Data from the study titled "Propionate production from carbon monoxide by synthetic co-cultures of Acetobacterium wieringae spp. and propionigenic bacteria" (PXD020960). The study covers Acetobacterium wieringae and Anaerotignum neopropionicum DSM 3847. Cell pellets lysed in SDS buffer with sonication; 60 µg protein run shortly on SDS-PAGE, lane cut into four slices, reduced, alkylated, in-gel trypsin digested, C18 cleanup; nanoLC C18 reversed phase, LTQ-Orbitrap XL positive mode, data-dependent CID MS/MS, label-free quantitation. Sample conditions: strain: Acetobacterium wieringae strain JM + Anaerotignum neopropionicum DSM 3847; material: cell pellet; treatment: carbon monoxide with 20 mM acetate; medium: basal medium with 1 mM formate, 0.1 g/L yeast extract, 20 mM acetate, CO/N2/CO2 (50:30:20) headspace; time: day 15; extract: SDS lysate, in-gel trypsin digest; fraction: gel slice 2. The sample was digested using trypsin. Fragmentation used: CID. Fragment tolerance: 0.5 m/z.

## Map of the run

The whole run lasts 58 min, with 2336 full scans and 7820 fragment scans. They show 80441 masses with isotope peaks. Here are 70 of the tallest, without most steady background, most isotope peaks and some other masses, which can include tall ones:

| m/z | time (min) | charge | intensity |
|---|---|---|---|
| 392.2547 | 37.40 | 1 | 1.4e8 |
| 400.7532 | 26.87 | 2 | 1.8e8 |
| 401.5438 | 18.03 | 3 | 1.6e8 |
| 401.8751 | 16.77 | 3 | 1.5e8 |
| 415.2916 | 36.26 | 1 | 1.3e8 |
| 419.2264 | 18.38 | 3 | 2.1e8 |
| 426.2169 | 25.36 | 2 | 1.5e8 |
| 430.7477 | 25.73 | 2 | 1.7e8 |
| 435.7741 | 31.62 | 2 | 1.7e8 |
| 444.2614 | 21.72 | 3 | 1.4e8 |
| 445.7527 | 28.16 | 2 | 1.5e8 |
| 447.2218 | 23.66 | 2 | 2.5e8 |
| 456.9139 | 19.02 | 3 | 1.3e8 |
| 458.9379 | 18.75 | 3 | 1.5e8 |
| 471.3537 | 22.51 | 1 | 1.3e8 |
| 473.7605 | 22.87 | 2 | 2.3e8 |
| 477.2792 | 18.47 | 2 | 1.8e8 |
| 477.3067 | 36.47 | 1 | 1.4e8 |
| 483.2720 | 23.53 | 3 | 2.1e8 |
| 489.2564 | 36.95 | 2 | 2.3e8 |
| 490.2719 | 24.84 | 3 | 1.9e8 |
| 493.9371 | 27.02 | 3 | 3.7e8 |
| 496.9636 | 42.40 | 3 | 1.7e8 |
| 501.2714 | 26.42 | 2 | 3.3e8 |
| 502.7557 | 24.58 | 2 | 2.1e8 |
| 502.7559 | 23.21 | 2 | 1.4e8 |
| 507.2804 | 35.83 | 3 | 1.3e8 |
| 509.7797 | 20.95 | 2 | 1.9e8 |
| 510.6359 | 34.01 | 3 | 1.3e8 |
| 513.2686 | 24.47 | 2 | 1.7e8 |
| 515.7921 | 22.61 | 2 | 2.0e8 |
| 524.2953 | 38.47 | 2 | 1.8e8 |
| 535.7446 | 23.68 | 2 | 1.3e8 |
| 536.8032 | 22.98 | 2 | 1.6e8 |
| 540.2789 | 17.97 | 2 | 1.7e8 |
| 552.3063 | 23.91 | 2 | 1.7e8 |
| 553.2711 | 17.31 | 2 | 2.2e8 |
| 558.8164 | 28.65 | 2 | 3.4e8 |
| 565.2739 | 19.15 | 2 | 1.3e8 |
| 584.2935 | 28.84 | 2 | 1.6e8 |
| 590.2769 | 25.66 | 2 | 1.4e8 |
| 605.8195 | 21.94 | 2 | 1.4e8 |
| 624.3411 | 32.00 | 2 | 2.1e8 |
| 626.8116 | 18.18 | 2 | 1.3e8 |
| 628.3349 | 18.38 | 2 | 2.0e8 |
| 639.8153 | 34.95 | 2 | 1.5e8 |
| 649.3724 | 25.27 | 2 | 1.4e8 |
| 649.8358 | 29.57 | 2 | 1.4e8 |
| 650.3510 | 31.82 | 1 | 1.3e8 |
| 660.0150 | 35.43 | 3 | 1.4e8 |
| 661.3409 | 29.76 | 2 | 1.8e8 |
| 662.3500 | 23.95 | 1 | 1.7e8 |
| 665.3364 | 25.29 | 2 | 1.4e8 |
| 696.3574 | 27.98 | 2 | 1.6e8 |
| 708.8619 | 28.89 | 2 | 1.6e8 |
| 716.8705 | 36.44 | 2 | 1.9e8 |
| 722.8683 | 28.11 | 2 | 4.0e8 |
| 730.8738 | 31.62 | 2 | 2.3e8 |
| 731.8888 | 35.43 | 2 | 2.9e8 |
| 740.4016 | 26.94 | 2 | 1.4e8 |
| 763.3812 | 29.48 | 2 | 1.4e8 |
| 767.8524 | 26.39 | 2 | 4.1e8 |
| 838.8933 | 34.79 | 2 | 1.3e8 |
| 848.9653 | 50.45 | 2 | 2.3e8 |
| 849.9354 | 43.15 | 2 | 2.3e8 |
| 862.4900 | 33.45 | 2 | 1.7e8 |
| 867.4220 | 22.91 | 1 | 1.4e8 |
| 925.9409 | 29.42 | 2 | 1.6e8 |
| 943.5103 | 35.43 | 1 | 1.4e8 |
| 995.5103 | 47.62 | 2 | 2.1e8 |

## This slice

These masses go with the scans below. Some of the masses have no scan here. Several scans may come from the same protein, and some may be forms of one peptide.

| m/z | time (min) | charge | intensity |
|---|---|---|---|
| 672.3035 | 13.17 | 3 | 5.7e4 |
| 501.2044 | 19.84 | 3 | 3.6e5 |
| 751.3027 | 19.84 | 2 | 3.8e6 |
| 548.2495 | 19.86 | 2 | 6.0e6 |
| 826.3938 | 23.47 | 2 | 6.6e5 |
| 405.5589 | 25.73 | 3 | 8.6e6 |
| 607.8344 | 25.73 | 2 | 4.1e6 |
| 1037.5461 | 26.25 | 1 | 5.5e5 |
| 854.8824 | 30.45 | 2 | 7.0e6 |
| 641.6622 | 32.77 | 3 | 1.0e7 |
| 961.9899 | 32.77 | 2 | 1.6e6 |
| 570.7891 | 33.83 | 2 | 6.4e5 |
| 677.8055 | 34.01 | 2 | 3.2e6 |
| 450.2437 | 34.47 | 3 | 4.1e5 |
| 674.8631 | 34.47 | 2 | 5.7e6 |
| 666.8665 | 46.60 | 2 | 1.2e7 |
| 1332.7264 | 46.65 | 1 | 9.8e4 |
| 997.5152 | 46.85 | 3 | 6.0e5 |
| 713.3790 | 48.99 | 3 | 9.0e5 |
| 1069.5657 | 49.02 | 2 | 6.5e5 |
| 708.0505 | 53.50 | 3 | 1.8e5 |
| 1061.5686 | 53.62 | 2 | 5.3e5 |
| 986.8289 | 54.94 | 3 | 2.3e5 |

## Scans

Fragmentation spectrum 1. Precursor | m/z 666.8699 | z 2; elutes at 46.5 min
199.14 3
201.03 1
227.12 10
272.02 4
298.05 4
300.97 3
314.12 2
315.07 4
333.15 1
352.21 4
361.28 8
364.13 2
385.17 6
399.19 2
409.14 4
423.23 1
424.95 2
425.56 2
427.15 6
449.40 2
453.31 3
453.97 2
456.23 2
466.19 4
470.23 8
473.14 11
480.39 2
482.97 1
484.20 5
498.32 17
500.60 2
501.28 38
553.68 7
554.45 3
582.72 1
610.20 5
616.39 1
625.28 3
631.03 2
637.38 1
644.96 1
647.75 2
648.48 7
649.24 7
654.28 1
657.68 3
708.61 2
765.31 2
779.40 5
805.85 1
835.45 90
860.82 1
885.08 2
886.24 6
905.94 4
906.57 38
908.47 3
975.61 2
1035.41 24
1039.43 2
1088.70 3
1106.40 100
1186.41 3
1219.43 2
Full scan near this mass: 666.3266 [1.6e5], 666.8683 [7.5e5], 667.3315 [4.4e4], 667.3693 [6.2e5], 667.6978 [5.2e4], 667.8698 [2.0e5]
Rank 1: ILAEAPLAEMFK (99%)
Ion assignments: 199.14 a2, 227.12 b2, 298.05 b3, 399.19 a4, 409.14 b4-H2O, 427.15 b4, 470.23 a5, 480.39 b5-H2O, 498.32 b5, 553.68 y10++, 625.28 y5, 779.40 b8, 835.45 y7, 906.57 y8, 908.47 b9, 1035.41 y9, 1039.43 b10, 1106.40 y10, 1186.41 b11

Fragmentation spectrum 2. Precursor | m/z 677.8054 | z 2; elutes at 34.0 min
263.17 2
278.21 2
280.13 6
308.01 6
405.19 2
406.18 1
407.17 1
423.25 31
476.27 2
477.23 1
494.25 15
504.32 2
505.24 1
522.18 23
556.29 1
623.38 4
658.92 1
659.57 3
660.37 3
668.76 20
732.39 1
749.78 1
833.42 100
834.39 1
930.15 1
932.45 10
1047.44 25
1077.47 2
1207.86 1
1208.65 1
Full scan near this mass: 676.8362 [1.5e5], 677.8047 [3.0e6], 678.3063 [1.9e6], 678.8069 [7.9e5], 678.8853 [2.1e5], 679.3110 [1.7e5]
Rank 1: C(+57.02)FDVPITDEMK (99%)
Ion assignments: 278.21 y2, 280.13 a2, 308.01 b2, 407.17 y3, 423.25 b3, 494.25 a4, 522.18 y4 or b4, 623.38 y5, 668.76 prec-H2O++, 732.39 b6, 833.42 y7, 834.39 y7 isotope, 932.45 y8, 1047.44 y9, 1077.47 b9

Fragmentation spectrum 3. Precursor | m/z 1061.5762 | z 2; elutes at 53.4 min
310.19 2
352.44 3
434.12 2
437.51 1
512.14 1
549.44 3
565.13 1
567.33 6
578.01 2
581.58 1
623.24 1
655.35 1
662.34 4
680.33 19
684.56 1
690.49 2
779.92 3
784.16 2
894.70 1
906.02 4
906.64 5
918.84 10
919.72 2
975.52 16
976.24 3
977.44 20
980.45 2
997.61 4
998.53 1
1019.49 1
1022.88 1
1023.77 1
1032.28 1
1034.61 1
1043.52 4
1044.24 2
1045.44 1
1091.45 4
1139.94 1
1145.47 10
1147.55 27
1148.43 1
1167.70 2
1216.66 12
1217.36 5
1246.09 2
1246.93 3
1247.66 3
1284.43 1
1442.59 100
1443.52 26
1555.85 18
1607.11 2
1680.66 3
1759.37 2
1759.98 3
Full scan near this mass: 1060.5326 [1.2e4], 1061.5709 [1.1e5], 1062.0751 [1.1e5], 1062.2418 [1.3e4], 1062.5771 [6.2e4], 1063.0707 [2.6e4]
Rank 1: GIDPALLPVVGIAPEWMSEK (90%)
Ion assignments: 549.44 b6-H2O, 567.33 b6, 680.33 y5 or b7, 906.64 y7, 918.84 y17++, 975.52 b10, 977.44 y8, 1145.47 b12, 1147.55 y10, 1148.43 y10 isotope, 1216.66 b13, 1442.59 y13, 1443.52 y13 isotope, 1555.85 y14, 1759.98 b17

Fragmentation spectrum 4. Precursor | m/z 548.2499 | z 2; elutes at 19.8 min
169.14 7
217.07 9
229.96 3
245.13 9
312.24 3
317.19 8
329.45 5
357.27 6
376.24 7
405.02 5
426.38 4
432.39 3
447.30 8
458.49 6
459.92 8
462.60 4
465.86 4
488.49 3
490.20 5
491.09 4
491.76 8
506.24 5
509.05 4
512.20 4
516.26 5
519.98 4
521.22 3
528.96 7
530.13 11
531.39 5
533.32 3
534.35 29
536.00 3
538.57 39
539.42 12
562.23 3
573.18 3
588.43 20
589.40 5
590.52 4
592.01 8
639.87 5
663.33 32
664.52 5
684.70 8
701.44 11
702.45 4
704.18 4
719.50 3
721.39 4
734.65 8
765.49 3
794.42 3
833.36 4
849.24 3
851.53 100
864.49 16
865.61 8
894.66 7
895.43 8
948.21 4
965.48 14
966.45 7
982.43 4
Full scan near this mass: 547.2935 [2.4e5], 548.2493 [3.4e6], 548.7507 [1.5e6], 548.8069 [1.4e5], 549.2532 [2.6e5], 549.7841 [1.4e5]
Rank 1: IMGMESASGGR (99%)
Ion assignments: 217.07 a2, 245.13 b2, 376.24 y4, 447.30 y5, 491.76 y10++, 516.26 y6-H2O, 534.35 y6, 562.23 b5, 663.33 y7, 664.52 y7 isotope, 794.42 y8, 833.36 y9-H2O, 851.53 y9, 864.49 b9, 865.61 b9 isotope, 965.48 y10-NH3, 966.45 y10-NH3 isotope, 982.43 y10

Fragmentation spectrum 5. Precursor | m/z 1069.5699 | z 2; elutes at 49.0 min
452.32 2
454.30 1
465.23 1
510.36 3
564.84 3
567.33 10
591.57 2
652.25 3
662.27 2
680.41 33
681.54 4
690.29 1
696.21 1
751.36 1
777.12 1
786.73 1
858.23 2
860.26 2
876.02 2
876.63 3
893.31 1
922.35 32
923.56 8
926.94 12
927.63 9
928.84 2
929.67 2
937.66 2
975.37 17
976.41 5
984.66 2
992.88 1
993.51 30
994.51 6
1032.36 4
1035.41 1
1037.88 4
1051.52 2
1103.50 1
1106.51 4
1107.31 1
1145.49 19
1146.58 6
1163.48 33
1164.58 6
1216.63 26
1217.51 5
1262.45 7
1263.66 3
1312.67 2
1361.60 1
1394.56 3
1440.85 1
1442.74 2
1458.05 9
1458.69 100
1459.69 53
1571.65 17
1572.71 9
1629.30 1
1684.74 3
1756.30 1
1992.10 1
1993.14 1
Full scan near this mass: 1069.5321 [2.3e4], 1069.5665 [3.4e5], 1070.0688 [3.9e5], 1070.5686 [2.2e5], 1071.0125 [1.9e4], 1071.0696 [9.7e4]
Against scan 3, this peptide measures about 15.99 Da heavier. Shared peaks include scan 3's b6 and b13. Moved by the same mass: scan 3's y7 to 922.35, y8 to 993.51, y10 to 1163.48, y13 to 1458.69, y14 to 1571.65.
Rank 1: GIDPALLPVVGIAPEWM(+15.99)SEK (99%)
Ion assignments: 510.36 y4, 567.33 b6, 652.25 a7, 662.27 b7-H2O, 680.41 b7, 681.54 b7 isotope, 696.21 y5, 876.63 b9, 922.35 y7, 926.94 y17++, 975.37 y8-H2O or b10, 984.66 y18++, 993.51 y8, 994.51 y8 isotope, 1106.51 y9, 1107.31 y9 isotope, 1145.49 b12 or y10-H2O, 1163.48 y10, 1164.58 y10 isotope, 1216.63 b13, 1217.51 b13 isotope, 1262.45 y11, 1442.74 b15, 1458.69 y13, 1459.69 y13 isotope, 1571.65 y14, 1572.71 y14 isotope, 1684.74 y15

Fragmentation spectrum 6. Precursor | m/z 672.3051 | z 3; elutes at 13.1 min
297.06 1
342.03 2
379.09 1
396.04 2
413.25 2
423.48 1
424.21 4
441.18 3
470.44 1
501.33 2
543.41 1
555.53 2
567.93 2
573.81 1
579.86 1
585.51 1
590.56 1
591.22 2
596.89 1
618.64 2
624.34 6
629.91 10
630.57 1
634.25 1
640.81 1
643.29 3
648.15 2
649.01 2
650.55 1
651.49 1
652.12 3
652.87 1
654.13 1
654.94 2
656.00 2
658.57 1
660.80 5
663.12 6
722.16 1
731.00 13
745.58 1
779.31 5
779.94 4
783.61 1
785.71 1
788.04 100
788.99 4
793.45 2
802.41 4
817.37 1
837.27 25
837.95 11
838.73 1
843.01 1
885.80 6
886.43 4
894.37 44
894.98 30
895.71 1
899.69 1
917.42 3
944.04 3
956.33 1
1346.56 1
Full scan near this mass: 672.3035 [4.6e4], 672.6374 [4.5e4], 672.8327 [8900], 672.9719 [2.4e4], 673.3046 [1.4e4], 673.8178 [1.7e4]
Rank 1: AGVNVNNPDSDDDNESKPK (99%)
Ion assignments: 413.25 a5, 424.21 b5-NH3, 555.53 b6, 567.93 y10++, 629.91 y17+++, 731.00 y13++, 788.04 y14++, 837.27 y15++, 886.43 b17++, 894.37 y16++, 944.04 y17++

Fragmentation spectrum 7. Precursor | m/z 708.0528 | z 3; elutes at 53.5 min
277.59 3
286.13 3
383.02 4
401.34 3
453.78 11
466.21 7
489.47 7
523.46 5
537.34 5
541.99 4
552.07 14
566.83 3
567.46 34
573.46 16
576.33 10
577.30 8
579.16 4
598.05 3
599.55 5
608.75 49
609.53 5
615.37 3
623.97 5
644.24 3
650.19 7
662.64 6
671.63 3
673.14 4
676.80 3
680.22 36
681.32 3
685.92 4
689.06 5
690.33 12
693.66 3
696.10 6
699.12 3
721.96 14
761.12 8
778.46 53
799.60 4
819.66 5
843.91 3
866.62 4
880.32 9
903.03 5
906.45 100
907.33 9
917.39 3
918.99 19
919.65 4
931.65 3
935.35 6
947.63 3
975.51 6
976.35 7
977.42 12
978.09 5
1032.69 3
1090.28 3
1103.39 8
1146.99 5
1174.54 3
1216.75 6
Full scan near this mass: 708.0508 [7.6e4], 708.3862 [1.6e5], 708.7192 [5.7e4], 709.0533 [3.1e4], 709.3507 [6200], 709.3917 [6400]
The same neutral mass as scan 3, in a different charge state and at about the same time. The peaks in common include that scan's b6, b10, b13, y7, y8 and y17++.
Rank 1: GIDPALLPVVGIAPEWMSEK (90%)
Ion assignments: 286.13 b3, 383.02 b4, 453.78 y7++, 567.46 b6, 573.46 b12++, 608.75 b13++, 623.97 y11++, 680.22 y5, 681.32 y5 isotope, 721.96 y13++ or b15++, 778.46 y14++, 880.32 b17++, 906.45 y7, 907.33 y7 isotope, 918.99 y17++, 975.51 b10, 977.42 y8, 1032.69 b11, 1216.75 b13

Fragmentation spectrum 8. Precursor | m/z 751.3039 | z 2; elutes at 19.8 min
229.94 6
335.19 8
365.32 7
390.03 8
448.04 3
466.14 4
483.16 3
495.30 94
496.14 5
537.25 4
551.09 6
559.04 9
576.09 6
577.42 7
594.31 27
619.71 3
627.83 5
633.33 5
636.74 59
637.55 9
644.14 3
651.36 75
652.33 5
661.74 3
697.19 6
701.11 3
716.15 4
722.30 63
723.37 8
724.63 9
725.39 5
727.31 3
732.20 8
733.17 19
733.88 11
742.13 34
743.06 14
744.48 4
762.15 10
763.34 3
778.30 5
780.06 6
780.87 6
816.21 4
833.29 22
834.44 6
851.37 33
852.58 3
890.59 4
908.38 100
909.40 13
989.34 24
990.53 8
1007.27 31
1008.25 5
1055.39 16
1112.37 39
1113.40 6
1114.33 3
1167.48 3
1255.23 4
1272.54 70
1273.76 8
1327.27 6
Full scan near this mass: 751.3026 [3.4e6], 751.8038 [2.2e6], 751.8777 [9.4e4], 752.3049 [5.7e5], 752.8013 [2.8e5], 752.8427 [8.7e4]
Rank 1: TQC(+57.02)GFGEAGVC(+57.02)C(+57.02)R (99%)
Ion assignments: 335.19 y2, 390.03 b3, 495.30 y3, 496.14 y3 isotope, 594.31 y4 or b5, 636.74 y11++, 651.36 y5 or b6, 722.30 y6, 723.37 y6 isotope, 742.13 prec-H2O++, 833.29 b8-H2O or y7-H2O, 851.37 y7, 908.38 y8, 909.40 y8 isotope, 989.34 b10-H2O, 1055.39 y9, 1112.37 y10, 1113.40 y10 isotope, 1167.48 b11, 1272.54 y11

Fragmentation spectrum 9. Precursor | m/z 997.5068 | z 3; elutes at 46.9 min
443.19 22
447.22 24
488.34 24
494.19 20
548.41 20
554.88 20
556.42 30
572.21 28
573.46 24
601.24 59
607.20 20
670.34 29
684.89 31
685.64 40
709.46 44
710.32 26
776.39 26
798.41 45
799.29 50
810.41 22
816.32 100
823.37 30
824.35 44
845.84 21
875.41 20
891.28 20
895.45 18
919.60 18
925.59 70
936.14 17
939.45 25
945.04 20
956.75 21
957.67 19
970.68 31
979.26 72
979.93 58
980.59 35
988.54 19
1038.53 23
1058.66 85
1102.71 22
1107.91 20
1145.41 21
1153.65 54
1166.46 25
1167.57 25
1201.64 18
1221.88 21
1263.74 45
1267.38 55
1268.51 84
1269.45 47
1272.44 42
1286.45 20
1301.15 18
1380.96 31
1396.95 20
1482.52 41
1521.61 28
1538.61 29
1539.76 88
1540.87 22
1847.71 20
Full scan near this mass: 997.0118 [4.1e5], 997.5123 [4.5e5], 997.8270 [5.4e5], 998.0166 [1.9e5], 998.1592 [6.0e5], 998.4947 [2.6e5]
Rank 1: VVPFELPM(+15.99)GEGEAM(+15.99)NGVVNIVDLTGSQR (90%)
Ion assignments: 443.19 b4, 447.22 y4, 548.41 y5, 572.21 b5, 601.24 y11++, 685.64 b6, 776.39 y7, 810.41 y15++, 845.84 b16++ or y16++, 875.41 y8, 895.45 b17++, 936.14 b18-H2O++, 945.04 b18++, 988.54 y9, 1058.66 b20++, 1102.71 y10, 1107.91 b21++, 1153.65 y22++, 1201.64 y11, 1263.74 b24-H2O++, 1272.44 b24++, 1301.15 b25++, 1396.95 y26++

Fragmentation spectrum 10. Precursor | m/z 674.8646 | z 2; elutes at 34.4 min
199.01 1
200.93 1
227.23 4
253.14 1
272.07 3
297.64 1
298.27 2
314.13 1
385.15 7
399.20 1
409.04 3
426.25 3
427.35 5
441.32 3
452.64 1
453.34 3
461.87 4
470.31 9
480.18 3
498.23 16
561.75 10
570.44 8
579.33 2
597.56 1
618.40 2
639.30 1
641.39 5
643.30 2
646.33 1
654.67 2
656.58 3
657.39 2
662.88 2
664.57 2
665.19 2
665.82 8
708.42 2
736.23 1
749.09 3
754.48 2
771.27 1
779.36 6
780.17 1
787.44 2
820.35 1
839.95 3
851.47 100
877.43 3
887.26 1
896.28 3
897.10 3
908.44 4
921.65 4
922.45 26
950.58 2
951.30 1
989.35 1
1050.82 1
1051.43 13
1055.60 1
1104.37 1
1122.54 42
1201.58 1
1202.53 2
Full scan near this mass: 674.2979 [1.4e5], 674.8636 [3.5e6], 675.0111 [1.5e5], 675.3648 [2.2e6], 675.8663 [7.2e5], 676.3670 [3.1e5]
Compared with scan 1, this peptide measures about 15.99 Da heavier. The peaks in common include that scan's b2, b4, b5, b8 and b9. Shifted by that mass: scan 1's b11 to 1202.53, y5 to 641.39, y7 to 851.47, y8 to 922.45, y9 to 1051.43.
Rank 1: ILAEAPLAEM(+15.99)FK (99%)
Ion assignments: 227.23 b2, 426.25 y7++, 427.35 b4, 441.32 y3, 461.87 y8++, 470.31 a5, 480.18 b5-H2O, 498.23 b5, 561.75 y10++, 570.44 y4, 618.40 y11++, 641.39 y5, 665.82 prec-H2O++, 708.42 b7, 779.36 b8, 780.17 b8 isotope, 851.47 y7, 908.44 b9, 922.45 y8, 1051.43 y9, 1122.54 y10, 1202.53 b11

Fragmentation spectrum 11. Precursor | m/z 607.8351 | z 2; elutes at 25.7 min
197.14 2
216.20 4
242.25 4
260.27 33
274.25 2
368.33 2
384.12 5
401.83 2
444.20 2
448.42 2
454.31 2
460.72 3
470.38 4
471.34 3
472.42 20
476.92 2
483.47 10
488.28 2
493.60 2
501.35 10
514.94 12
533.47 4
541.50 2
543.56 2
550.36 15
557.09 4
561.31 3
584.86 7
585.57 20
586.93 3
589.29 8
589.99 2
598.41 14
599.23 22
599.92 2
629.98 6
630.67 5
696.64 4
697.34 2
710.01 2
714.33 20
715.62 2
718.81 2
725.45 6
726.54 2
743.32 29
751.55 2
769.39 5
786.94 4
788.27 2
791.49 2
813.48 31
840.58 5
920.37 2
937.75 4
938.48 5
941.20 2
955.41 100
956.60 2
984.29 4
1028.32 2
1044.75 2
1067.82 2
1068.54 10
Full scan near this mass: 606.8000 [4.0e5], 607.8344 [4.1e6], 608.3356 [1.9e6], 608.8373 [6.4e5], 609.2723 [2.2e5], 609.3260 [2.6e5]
Rank 1: DASKVEIPDIK (99%)
Ion assignments: 260.27 y2, 384.12 b4-H2O, 454.31 y4-H2O, 472.42 y4, 501.35 b5, 514.94 y9++, 550.36 y10++, 585.57 y5, 714.33 y6, 725.45 b7-H2O, 726.54 b7-H2O isotope, 743.32 b7, 813.48 y7, 840.58 b8, 938.48 b9-NH3, 955.41 b9, 956.60 b9 isotope, 1068.54 b10

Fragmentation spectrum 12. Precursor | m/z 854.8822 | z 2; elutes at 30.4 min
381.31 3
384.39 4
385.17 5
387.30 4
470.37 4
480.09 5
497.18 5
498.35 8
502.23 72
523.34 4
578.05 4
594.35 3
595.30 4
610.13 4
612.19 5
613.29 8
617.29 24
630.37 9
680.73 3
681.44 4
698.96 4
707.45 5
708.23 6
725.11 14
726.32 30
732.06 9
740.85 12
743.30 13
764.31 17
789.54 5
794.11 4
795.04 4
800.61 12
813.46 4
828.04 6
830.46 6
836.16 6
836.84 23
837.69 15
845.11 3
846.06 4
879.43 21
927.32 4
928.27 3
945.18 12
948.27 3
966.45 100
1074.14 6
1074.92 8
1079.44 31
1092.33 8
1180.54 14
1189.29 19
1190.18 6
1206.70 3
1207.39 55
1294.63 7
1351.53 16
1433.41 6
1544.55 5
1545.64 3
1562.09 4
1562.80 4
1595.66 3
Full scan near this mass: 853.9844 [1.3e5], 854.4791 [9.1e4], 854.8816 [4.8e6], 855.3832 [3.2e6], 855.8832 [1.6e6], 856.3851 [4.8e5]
Rank 1: IDEGNTLSDFDPEEK (99%)
Ion assignments: 502.23 y4, 612.19 b6-H2O, 613.29 b6-NH3, 617.29 y5, 630.37 b6, 726.32 b7-NH3, 732.06 y13-H2O++, 740.85 y13++, 743.30 b7, 764.31 y6, 813.46 b8-NH3, 830.46 b8, 846.06 prec-H2O++, 879.43 y7, 927.32 b9-H2O, 945.18 b9, 948.27 y8-H2O, 966.45 y8, 1079.44 y9, 1092.33 b10, 1180.54 y10, 1189.29 b11-H2O, 1190.18 b11-H2O isotope, 1207.39 b11, 1294.63 y11, 1351.53 y12, 1433.41 b13, 1544.55 b14-H2O, 1562.80 b14, 1595.66 y14

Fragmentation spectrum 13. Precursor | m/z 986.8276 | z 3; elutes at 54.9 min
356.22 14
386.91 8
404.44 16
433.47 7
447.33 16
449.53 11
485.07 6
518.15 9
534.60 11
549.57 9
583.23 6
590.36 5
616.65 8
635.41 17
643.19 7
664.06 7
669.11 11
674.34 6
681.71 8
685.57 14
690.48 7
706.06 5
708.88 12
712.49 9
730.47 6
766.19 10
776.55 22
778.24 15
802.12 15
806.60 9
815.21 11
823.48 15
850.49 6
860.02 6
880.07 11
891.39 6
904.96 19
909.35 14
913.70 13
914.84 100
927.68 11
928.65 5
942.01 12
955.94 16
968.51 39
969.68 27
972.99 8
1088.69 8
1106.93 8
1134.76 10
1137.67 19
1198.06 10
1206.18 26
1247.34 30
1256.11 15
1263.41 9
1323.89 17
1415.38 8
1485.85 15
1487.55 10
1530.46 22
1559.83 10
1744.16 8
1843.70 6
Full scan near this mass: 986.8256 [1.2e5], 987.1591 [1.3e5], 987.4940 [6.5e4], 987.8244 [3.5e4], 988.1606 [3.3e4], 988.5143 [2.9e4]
Against scan 9, this peptide measures about 32.04 Da lighter. Recurring here: scan 9's b6, y4 and y7. Moved by the same mass, divided by the ion's charge: scan 9's y22++ to 1137.67.
Rank 1: VVPFELPMGEGEAMNGVVNIVDLTGSQR (90%)
Ion assignments: 447.33 y4, 685.57 b6, 776.55 y7, 913.70 b8, 1137.67 y22++, 1206.18 b23++

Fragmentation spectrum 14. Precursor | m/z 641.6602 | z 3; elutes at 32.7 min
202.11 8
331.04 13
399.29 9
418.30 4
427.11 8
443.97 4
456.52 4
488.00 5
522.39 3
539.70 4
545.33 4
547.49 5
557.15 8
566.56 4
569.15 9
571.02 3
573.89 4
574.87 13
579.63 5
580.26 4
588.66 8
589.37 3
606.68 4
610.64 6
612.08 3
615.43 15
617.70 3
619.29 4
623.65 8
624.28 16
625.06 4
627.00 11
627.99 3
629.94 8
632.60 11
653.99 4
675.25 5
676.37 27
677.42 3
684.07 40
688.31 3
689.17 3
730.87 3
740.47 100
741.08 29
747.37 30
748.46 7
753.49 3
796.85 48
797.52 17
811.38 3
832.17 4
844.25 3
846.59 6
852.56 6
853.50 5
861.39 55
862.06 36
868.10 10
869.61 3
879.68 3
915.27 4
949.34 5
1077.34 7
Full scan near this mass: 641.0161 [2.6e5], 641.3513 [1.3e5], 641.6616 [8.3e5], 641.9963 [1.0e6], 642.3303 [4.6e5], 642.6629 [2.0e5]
Rank 1: SNEILNYDKVAEESLAK (99%)
Ion assignments: 202.11 b2, 331.04 b3 or y3, 427.11 b4-NH3, 545.33 y10++, 557.15 b5, 574.87 y15+++, 588.66 b10++, 615.43 b11-H2O++, 624.28 b11++, 627.00 y11++, 676.37 y6, 677.42 y6 isotope, 684.07 y12++, 740.47 y13++, 747.37 y7, 748.46 y7 isotope, 753.49 b13++, 796.85 y14++ or b14++, 861.39 y15++, 949.34 b8, 1077.34 b9

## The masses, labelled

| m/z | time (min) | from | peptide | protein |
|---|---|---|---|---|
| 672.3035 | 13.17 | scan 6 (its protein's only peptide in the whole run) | AGVNVNNPDSDDDNESKPK | CARDB domain-containing protein (A0A136WDD5) (rests on one peptide) |
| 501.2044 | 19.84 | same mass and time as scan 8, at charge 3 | TQC(+57.02)GFGEAGVC(+57.02)C(+57.02)R | cooS |
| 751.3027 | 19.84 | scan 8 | TQC(+57.02)GFGEAGVC(+57.02)C(+57.02)R | cooS |
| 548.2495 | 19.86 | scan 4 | IMGMESASGGR | fusA |
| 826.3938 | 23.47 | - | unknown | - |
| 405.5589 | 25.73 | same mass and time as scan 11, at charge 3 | DASKVEIPDIK | cooS |
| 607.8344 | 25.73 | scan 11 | DASKVEIPDIK | cooS |
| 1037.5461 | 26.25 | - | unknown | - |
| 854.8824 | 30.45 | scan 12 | IDEGNTLSDFDPEEK | fusA |
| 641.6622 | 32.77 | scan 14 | SNEILNYDKVAEESLAK | cooS |
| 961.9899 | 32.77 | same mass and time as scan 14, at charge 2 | SNEILNYDKVAEESLAK | cooS |
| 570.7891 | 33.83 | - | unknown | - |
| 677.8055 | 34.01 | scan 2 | C(+57.02)FDVPITDEMK | fusA |
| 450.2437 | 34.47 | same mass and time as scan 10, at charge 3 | ILAEAPLAEM(+15.99)FK | fusA |
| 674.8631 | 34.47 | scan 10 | ILAEAPLAEM(+15.99)FK | fusA |
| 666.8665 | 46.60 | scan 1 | ILAEAPLAEMFK | fusA |
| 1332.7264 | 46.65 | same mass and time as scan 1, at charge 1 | ILAEAPLAEMFK | fusA |
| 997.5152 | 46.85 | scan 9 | VVPFELPM(+15.99)GEGEAM(+15.99)NGVVNIVDLTGSQR | fusA |
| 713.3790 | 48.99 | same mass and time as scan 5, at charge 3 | GIDPALLPVVGIAPEWM(+15.99)SEK | cooS |
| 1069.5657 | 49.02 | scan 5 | GIDPALLPVVGIAPEWM(+15.99)SEK | cooS |
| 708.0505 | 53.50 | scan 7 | GIDPALLPVVGIAPEWMSEK | cooS |
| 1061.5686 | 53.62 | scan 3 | GIDPALLPVVGIAPEWMSEK | cooS |
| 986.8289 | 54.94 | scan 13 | VVPFELPMGEGEAMNGVVNIVDLTGSQR | fusA |

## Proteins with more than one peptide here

- Scans 1, 2, 4, 9, 10, 12 and 13: 5 peptides of Elongation factor G (fusA, A0A5D0WND1, Acetobacterium wieringae). These scans cover residues 42-56, 158-185, 190-200, 626-636 and 639-650 of its 693 residues.
- Scans 3, 5, 7, 8, 11 and 14: 4 peptides of Carbon monoxide dehydrogenase (cooS, A0A5D0WUD3, Acetobacterium wieringae). These scans cover residues 2-18, 36-48, 391-401 and 542-561 of its 632 residues.